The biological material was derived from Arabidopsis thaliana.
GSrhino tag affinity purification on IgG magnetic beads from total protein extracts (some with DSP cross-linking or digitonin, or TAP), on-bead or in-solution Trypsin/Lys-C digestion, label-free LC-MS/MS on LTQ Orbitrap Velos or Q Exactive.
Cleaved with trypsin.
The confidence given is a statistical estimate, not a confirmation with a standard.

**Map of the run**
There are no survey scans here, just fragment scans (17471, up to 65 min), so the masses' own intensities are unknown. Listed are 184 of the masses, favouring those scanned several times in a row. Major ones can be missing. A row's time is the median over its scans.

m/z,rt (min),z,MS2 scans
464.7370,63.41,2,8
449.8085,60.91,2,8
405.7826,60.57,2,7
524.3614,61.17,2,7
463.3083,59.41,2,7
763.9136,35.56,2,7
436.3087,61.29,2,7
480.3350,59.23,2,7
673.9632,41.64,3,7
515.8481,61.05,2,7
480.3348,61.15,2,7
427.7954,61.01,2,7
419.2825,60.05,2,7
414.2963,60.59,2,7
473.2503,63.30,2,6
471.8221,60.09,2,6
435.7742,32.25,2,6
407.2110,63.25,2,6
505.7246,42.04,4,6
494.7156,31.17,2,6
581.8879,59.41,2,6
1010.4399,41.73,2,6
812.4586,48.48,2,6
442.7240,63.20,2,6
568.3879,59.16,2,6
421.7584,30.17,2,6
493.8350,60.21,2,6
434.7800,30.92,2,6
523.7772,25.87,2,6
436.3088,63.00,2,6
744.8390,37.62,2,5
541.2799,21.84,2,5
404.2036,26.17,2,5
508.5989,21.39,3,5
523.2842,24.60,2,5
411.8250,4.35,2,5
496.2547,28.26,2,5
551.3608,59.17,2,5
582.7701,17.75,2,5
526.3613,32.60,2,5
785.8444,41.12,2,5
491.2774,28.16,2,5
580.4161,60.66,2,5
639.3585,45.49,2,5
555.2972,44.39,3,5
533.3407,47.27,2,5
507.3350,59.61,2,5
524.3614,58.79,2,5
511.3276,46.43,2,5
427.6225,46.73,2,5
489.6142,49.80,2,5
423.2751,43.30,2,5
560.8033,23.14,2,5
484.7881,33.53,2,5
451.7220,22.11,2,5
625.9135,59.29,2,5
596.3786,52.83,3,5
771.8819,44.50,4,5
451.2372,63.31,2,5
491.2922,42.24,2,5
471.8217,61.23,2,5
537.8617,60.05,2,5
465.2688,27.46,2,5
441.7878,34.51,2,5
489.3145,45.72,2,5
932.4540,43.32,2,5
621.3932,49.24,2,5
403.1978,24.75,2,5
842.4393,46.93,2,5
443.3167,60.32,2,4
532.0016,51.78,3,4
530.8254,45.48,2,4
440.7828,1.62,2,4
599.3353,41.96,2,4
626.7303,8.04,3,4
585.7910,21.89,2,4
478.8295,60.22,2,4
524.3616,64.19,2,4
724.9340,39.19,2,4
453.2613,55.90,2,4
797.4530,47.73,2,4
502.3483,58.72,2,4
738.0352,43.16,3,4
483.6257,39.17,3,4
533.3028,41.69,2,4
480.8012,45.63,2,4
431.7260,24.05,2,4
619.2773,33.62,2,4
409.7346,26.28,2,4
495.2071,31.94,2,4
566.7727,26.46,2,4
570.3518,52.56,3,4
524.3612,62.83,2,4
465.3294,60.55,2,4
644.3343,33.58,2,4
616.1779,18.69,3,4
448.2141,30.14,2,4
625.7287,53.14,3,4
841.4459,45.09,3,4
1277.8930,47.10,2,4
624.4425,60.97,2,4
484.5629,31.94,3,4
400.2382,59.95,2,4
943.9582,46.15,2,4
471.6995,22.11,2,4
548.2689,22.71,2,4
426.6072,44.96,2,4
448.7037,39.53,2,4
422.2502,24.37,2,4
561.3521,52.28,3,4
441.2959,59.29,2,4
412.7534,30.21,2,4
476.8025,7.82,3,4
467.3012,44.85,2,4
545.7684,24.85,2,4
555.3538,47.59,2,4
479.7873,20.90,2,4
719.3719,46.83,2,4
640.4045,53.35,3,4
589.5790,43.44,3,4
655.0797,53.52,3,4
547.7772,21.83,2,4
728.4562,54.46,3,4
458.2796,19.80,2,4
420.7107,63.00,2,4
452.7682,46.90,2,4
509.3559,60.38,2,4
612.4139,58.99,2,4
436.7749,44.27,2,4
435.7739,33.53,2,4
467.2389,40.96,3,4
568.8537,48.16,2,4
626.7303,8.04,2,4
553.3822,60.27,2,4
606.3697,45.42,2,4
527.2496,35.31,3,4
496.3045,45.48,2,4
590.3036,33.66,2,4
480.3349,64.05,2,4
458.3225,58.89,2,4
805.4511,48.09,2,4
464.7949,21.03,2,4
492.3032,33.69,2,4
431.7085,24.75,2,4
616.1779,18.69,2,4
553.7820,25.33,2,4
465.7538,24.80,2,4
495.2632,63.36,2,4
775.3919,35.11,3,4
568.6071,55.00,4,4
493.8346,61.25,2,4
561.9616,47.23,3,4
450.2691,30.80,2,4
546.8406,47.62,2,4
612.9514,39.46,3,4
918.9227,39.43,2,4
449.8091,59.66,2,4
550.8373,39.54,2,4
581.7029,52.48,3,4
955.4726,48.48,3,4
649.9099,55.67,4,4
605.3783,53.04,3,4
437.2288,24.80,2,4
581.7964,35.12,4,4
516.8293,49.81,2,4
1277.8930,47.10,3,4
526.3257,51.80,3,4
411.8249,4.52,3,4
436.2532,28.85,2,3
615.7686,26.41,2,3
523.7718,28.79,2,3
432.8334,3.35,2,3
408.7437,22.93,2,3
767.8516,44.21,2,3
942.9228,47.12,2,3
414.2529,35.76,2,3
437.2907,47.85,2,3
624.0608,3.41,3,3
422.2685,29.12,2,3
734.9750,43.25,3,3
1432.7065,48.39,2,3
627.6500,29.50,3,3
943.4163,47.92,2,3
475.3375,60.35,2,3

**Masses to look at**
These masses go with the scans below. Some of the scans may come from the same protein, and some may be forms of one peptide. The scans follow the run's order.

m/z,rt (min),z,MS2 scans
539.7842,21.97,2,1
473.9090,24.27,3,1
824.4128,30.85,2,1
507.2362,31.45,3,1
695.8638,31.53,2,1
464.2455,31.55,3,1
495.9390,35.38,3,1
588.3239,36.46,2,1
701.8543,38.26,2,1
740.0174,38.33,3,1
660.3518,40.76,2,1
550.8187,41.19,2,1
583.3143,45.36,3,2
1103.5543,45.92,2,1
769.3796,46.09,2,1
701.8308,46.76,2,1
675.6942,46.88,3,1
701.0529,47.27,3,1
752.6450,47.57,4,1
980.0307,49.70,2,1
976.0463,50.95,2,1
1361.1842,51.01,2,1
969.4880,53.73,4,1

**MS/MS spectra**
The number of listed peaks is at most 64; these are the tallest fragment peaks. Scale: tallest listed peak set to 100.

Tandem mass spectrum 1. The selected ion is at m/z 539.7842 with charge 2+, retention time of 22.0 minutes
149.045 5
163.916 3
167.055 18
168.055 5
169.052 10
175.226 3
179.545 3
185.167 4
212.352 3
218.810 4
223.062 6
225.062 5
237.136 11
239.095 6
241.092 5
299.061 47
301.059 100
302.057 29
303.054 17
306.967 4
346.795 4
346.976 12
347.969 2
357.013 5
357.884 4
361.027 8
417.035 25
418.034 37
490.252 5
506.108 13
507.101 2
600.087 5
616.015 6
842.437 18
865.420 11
Explained peaks: no assignments
Match: no reliable match

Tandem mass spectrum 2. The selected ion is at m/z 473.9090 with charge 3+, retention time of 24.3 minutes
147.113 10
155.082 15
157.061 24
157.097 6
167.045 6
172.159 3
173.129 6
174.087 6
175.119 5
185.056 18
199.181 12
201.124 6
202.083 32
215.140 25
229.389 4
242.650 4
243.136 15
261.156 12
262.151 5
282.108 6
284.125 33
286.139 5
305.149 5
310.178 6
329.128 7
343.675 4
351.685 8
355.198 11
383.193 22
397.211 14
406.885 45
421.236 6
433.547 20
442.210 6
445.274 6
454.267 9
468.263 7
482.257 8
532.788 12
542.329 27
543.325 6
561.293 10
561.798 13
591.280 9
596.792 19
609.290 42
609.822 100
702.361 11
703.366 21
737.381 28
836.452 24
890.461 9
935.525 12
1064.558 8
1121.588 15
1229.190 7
Explained peaks:
609.822 → y11^2
406.885 → y11^3
609.290 → y5
284.125 → int(PGE)
202.083 → b2
737.381 → y6
836.452 → y7
383.193 → int(PGEV)
185.056 → b2-17
1121.588 → y10
155.082 → int(PG)
397.211 → y3
561.798 → y10^2 isotope
935.525 → y8
532.788 → y9^2
147.113 → y1
561.293 → y10^2
591.280 → y5-18
890.461 → b9-18
1064.558 → y9
468.263 → y8^2
310.178 → y2
282.108 → b3-17
174.087 → a2
305.149 → y5^2
286.139 → int(GEV)
Match: SNPGEVVKPDSYK, high
Protein: Chaperone protein dnaJ 3 (ATJ3, Q94AW8)

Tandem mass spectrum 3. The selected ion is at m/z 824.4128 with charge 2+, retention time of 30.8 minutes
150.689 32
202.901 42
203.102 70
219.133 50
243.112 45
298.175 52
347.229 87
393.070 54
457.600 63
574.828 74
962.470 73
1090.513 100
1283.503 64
Explained peaks:
347.229 → y3
962.470 → y9
203.102 → b2
298.175 → b3-18
Match: TTLNQQQDDVSASLK, low
Protein: Uveal autoantigen with coiled-coil/ankyrin (DL3935W, A0A1P8B3W0), if the peptide is right

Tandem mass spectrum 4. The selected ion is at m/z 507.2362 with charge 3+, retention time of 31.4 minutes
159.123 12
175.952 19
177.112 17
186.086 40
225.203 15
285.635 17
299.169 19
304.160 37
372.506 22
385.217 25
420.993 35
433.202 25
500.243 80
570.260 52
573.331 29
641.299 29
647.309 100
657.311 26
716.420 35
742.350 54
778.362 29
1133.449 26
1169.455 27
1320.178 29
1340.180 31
Explained peaks:
647.309 → b5
500.243 → b4
742.350 → y6
570.260 → y4
304.160 → y2
641.299 → y5
433.202 → y3
385.217 → b3
285.635 → y4^2
Match: RIDDFMTAHEER, high
Protein: Ribosomal RNA-processing 7 protein (RRP7, A0A1P8BGF0)

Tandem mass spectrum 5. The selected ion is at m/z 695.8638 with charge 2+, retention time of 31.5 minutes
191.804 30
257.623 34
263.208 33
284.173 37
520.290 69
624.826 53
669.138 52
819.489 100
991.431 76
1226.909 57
Explained peaks:
819.489 → y7
520.290 → y4
624.826 → y11^2
284.173 → y2
Match: AAEGGWTVVVHHK, fairly high
Protein: Ribosomal RNA-processing 7 protein (RRP7, A0A1P8BGF0)

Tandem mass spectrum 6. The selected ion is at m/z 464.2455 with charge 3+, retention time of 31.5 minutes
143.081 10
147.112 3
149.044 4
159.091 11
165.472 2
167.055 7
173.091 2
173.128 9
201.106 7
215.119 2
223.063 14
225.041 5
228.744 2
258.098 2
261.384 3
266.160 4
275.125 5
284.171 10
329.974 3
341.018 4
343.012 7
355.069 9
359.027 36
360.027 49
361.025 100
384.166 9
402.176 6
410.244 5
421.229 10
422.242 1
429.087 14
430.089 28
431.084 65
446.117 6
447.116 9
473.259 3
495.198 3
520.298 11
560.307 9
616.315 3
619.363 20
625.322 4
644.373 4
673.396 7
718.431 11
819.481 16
The same neutral mass as scan 5, in a different charge state and at about the same time. The peaks in common include that scan's y2, y4 and y7.
Explained peaks:
619.363 → y5
819.481 → y7
520.298 → y4
159.091 → immonium W
718.431 → y6
284.171 → y2
421.229 → y3
143.081 → b2
560.307 → y10^2
402.176 → int(GGWT)
410.244 → y7^2
266.160 → y2-18
473.259 → int(VVHH)
616.315 → y11-17^2
147.112 → y1
Match: AAEGGWTVVVHHK, high
Protein: Ribosomal RNA-processing 7 protein (RRP7, A0A1P8BGF0)

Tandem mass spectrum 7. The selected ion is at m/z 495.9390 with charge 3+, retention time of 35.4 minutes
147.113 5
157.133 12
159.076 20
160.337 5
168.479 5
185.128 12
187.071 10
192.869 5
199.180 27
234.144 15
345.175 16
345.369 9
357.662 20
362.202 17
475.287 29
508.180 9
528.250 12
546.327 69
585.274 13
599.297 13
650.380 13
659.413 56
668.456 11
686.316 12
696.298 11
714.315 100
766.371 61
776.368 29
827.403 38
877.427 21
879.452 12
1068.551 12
Explained peaks:
714.315 → b6
546.327 → y5
659.413 → y6
827.403 → b7
475.287 → y4
357.662 → b6^2
159.076 → a2
362.202 → y3
345.175 → y3-17
234.144 → y2
650.380 → y11^2
585.274 → b5
185.128 → int(LA)
528.250 → int(QRNE)
157.133 → int(LA-28)
696.298 → b6-18
187.071 → b2
147.113 → y1
Match: DAQRNELLALQSK, high
Protein: Ribosomal RNA-processing 7 protein (RRP7, A0A1P8BGF0)

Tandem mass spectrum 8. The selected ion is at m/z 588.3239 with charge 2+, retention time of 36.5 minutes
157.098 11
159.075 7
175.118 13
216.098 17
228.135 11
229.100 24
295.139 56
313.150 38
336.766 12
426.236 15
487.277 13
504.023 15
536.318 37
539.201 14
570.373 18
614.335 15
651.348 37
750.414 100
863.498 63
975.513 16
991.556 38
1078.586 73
Explained peaks:
750.414 → y6
1078.586 → y9
863.498 → y7
295.139 → b3-18
313.150 → b3
991.556 → y8
651.348 → y5
536.318 → y4
216.098 → int(SQ)
426.236 → b4
175.118 → y1
487.277 → y8-18^2
157.098 → a2
Match: PSQIVDVYVR, high
Protein: Large ribosomal subunit protein uL11y (RPL12B, Q9LFH5) (or a close relative)

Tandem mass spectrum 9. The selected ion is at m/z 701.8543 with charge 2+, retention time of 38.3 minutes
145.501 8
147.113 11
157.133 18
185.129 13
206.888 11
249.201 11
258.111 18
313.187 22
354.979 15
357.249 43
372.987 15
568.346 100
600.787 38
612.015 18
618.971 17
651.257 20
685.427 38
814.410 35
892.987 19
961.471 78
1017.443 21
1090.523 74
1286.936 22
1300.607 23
Explained peaks:
568.346 → y5
961.471 → y8
1090.523 → y9
357.249 → y3
600.787 → y10-18^2
814.410 → y7
313.187 → b3
157.133 → a2
185.129 → b2
147.113 → y1
Match: LAQEFMDPNPIK, high
Protein: DEAD-box ATP-dependent RNA helicase 5 (RH5, Q9C551)

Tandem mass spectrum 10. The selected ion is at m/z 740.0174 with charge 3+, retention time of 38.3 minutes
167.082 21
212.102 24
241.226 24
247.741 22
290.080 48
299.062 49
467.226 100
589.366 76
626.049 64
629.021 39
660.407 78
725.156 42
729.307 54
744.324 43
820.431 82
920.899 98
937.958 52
Explained peaks: no assignments
Match: no peptide assigned

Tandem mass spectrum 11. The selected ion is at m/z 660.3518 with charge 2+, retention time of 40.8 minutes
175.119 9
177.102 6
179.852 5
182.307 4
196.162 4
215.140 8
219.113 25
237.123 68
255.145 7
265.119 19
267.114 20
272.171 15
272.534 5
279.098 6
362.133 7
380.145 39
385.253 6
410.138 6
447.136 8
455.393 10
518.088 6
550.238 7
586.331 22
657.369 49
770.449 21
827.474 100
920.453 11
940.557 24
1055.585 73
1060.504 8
Explained peaks:
827.474 → y8
1055.585 → y10
237.123 → a2
657.369 → y6
380.145 → b3
940.557 → y9
586.331 → y5
770.449 → y7
265.119 → b2
272.171 → y2
175.119 → y1
255.145 → y2-17
362.133 → b3-18
385.253 → y3
279.098 → int(YD)
Match: TYDLGLASNLPR, high
Protein: NADP-dependent malic enzyme 2 (NADP-ME2, Q9LYG3)

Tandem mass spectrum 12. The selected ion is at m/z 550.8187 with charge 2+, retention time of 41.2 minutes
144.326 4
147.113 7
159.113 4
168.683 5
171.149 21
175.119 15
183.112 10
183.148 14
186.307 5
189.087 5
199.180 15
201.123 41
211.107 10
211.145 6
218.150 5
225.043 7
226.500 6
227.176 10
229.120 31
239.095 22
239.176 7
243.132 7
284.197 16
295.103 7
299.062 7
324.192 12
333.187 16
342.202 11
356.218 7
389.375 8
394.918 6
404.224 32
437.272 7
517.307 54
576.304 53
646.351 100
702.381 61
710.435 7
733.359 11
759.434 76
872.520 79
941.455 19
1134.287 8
Explained peaks:
646.351 → y6
872.520 → y8
759.434 → y7
517.307 → y5
201.123 → a2
404.224 → y4
229.120 → b2
333.187 → y3
199.180 → int(LL-28)
175.119 → y1
324.192 → b3-18
342.202 → b3
211.107 → b2-18
227.176 → int(LL)
437.272 → b4-18
356.218 → int(LLE)
243.132 → int(LE)
Match: EVLLELAASR, high
Protein: Transcription initiation factor TFIID subunit 9 (TAF9, Q9SYH2)

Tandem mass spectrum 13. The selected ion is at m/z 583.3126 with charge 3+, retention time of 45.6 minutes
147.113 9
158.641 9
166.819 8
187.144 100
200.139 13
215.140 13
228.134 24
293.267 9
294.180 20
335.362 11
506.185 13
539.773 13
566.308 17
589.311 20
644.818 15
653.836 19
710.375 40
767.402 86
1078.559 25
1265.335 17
Explained peaks:
187.144 → a2
767.402 → y12^2
710.375 → y11^2
1078.559 → y8
228.134 → int(LN)
294.180 → y2
589.311 → y9^2
653.836 → y10^2
644.818 → y10-18^2
200.139 → int(LN-28)
539.773 → y8^2
215.140 → b2
147.113 → y1
Match: TLNLEVEQLREEFK, high
Protein: Uveal autoantigen with coiled-coil/ankyrin (DL3935W, A0A1P8B3W0)

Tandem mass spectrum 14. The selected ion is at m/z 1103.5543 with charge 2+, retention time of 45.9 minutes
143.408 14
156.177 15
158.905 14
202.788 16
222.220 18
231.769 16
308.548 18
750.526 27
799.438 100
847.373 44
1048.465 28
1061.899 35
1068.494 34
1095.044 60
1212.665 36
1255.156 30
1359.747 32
Explained peaks:
799.438 → y7
1095.044 → precursor-17^2
847.373 → b7
1212.665 → y11
1359.747 → y12
Match: FGDQYVHFNVSIPANITQR, low
Protein: Chaperone protein dnaJ GFA2, mitochondrial (GFA2, Q8GWW8), if the peptide is right

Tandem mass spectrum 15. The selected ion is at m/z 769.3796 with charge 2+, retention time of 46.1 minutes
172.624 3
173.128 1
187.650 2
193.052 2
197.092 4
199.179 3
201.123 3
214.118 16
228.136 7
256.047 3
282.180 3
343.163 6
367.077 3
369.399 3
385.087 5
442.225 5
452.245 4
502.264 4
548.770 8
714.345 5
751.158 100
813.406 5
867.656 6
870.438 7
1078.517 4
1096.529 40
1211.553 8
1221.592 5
Explained peaks:
1096.529 → y10
214.118 → b2
1211.553 → y11
548.770 → y10^2
870.438 → y8
343.163 → int(NLD)
813.406 → y7
714.345 → y6
442.225 → b4
197.092 → b2-17
1078.517 → y10-18
452.245 → y4
201.123 → y2-17
Match: VNLDPEGVFDFSAK, high
Protein: Co-chaperone protein p23-1 (P23-1, Q8L7U4)

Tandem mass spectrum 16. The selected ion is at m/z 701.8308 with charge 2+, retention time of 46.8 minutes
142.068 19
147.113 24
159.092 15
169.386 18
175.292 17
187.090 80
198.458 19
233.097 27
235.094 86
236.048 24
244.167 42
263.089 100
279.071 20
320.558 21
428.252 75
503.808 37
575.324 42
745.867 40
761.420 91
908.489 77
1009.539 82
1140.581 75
Explained peaks:
263.089 → b2
761.420 → y7
235.094 → a2
1009.539 → y9
908.489 → y8
1140.581 → y10
428.252 → y4
244.167 → y2
575.324 → y5
233.097 → int(MT)
147.113 → y1
Match: MMMTFSVFPSPK, high
Protein: Tubulin beta-4 chain (TUBB4, P24636) (or a close relative)

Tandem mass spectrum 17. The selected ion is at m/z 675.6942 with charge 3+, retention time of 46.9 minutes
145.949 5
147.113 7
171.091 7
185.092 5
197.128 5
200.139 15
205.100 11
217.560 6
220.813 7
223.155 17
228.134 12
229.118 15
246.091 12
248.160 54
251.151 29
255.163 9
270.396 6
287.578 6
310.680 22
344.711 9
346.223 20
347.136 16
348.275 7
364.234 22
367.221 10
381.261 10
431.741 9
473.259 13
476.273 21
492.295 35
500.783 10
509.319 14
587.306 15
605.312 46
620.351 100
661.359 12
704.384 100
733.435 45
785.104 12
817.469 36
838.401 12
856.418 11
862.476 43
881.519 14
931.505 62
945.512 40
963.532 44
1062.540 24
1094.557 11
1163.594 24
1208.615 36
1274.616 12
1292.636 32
Explained peaks:
620.351 → b5
704.384 → y6
931.505 → y8
248.160 → y2
605.312 → y5
733.435 → b6
963.532 → b8
862.476 → b7
945.512 → b8-18
817.469 → y7
1208.615 → b10
492.295 → b4
1292.636 → y11
251.151 → b2
1062.540 → y9
1163.594 → y10
364.234 → b3
310.680 → b5^2
476.273 → y4
346.223 → b3-18
223.155 → a2
347.136 → int(TMN)
229.118 → int(VE)
200.139 → int(NI-28)
587.306 → y5-18
473.259 → b8-18^2
661.359 → b11^2
1274.616 → y11-18
246.091 → int(MN)
228.134 → int(NI)
1094.557 → b9
367.221 → b6^2
431.741 → b7^2
147.113 → y1
Match: HILQQLETMNIVELDTK, high
Protein: Small ribosomal subunit protein eS19z (RPS19A, Q9SGA6)

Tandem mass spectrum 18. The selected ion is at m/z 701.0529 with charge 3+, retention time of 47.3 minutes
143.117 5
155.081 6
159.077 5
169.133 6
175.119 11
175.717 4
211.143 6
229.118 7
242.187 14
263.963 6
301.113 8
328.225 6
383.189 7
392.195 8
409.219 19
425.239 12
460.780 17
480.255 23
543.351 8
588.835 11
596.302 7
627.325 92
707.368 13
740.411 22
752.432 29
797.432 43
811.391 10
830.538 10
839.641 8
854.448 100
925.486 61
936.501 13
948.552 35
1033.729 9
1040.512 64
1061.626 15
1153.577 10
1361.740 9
Explained peaks:
854.448 → y8
627.325 → y5
1040.512 → y10
925.486 → y9
797.432 → y7
948.552 → b10
752.432 → b8
480.255 → y4
740.411 → y6
409.219 → y3
1061.626 → b11
242.187 → b2
425.239 → b9^2
175.119 → y1
588.835 → b12^2
1361.740 → b15
392.195 → y3-17
301.113 → int(GDAG)
383.189 → int(PIGD)
229.118 → int(ID)
155.081 → int(GP)
211.143 → int(PI)
Match: LKPIGDAGPVIDAGGIFAYAR, high
Protein: 3-isopropylmalate dehydratase small subunit 1 (SSU1, Q9ZW85) (or a close relative)

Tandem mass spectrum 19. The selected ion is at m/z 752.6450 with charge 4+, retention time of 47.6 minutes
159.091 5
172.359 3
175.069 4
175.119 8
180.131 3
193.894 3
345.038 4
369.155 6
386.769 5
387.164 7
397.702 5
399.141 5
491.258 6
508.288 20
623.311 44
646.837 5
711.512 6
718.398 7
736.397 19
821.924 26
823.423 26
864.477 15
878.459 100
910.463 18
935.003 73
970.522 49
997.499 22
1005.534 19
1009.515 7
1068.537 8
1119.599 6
Explained peaks:
878.459 → b19^2
935.003 → b20^2
970.522 → b21^2
623.311 → y5
823.423 → y7
821.924 → b18^2
997.499 → y9
508.288 → y4
736.397 → y6
910.463 → y8
175.119 → y1
1068.537 → y10
718.398 → y6-18
1009.515 → b11
491.258 → y4-17
Match: TNTGHSLGVAALAAHPSGIIAASSSIDSFVR, fairly high
Protein: WD repeat-containing protein VIP3 (VIP3, Q9SZQ5)

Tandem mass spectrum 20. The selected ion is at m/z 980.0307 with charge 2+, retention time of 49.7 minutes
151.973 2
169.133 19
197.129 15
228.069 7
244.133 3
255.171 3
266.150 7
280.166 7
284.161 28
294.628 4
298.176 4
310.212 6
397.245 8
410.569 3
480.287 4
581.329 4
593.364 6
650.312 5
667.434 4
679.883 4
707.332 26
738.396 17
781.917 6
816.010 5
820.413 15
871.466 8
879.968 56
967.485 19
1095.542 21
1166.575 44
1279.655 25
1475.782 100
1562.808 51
Explained peaks:
1475.782 → y14
879.968 → y17^2
1562.808 → y15
1166.575 → y11
284.161 → int(PVS)
707.332 → y7
1279.655 → y12
1095.542 → y10
967.485 → y9
169.133 → int(PV-28)
738.396 → y14^2
820.413 → y8
197.129 → int(PV)
871.466 → y17-17^2
397.245 → b4
266.150 → int(PVS-18)
280.166 → b3-18
310.212 → int(PVL)
781.917 → y15^2
593.364 → int(PVSPVL)
650.312 → y6
581.329 → b6
298.176 → b3
Match: VTPVSPVLAQFLGTGETSR, high
Protein: DM2 domain-containing protein (At3g03590, A0A384LAY0)

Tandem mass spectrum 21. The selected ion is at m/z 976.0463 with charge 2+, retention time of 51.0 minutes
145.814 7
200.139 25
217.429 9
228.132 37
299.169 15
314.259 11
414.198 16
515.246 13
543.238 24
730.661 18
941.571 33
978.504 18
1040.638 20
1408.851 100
Explained peaks:
1408.851 → y14
228.132 → b2
941.571 → y9
200.139 → a2
543.238 → b5
1040.638 → y10
414.198 → b4
299.169 → b3
515.246 → a5
Match: NLADEPSLAVAVNNLVALK, fairly high
Protein: Signal recognition particle subunit SRP72 (At1g67680, Q9FXD4)

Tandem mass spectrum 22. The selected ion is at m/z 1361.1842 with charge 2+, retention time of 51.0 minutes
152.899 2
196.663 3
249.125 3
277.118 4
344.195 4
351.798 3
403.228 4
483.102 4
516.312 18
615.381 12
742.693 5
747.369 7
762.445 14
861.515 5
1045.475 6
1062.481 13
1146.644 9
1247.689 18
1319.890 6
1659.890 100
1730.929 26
Explained peaks:
1659.890 → y15
1730.929 → y16
1247.689 → y11
516.312 → y4
762.445 → y6
1062.481 → b10
615.381 → y5
1146.644 → y10
747.369 → b7
861.515 → y7
403.228 → y3
277.118 → int(FE)
344.195 → b3-18
249.125 → int(TF)
Match: ITFEGQADEAPDTVTGDIVFVLQQK, fairly high
Protein: Chaperone protein dnaJ 3 (ATJ3, Q94AW8)

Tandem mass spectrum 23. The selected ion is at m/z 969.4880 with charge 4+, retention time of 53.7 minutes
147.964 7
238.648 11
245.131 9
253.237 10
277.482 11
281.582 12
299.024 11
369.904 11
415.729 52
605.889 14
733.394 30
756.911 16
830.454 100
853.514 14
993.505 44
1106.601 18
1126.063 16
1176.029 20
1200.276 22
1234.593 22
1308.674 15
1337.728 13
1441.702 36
Explained peaks:
830.454 → y7
415.729 → y7^2
993.505 → y8
1441.702 → b27^2
733.394 → y6
1234.593 → b23-17^2
1106.601 → y9
1126.063 → b21^2
245.131 → int(ML)
Match: VRDDMLLAASEALAAQVTEEHYANGLIYPPFSNIR, low
Protein: NADP-dependent malic enzyme 2 (NADP-ME2, Q9LYG3), if the peptide is right

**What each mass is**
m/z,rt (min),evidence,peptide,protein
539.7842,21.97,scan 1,unlabelled,-
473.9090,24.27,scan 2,SNPGEVVKPDSYK,ATJ3
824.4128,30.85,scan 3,TTLNQQQDDVSASLK (uncertain),"Uveal autoantigen with coiled-coil/ankyrin (A0A1P8B3W0), if the peptide is right"
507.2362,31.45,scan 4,RIDDFMTAHEER,RRP7
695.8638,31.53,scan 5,AAEGGWTVVVHHK,RRP7
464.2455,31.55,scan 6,AAEGGWTVVVHHK,RRP7
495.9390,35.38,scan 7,DAQRNELLALQSK,RRP7
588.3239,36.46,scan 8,PSQIVDVYVR,RPL12B (or a close relative)
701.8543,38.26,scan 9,LAQEFMDPNPIK,RH5
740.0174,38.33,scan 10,unlabelled,-
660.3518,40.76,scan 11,TYDLGLASNLPR,NADP-ME2
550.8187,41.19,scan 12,EVLLELAASR,TAF9
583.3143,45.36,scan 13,TLNLEVEQLREEFK,Uveal autoantigen with coiled-coil/ankyrin (A0A1P8B3W0)
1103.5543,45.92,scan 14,FGDQYVHFNVSIPANITQR (uncertain),"GFA2, if the peptide is right"
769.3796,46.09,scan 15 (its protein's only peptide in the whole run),VNLDPEGVFDFSAK,P23-1 (rests on one peptide)
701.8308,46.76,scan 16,MMMTFSVFPSPK,TUBB4 (or a close relative)
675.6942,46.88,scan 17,HILQQLETMNIVELDTK,RPS19A
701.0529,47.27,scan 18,LKPIGDAGPVIDAGGIFAYAR,SSU1 (or a close relative)
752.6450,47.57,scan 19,TNTGHSLGVAALAAHPSGIIAASSSIDSFVR,VIP3
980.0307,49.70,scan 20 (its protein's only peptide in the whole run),VTPVSPVLAQFLGTGETSR,DM2 domain-containing protein (A0A384LAY0) (rests on one peptide)
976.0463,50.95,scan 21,NLADEPSLAVAVNNLVALK,Signal recognition particle subunit SRP72 (Q9FXD4)
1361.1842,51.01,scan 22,ITFEGQADEAPDTVTGDIVFVLQQK,ATJ3
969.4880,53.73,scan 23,VRDDMLLAASEALAAQVTEEHYANGLIYPPFSNIR (uncertain),"NADP-ME2, if the peptide is right"

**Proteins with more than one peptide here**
- Scans 2 and 22: 2 peptides of Chaperone protein dnaJ 3 (ATJ3, Q94AW8). These scans cover residues 236-260 and 303-315 of its 420 residues.
- Scans 4, 5, 6 and 7: 3 peptides of Ribosomal RNA-processing 7 protein (RRP7, A0A1P8BGF0). These scans cover residues 212-223, 235-247 and 293-305 of its 325 residues.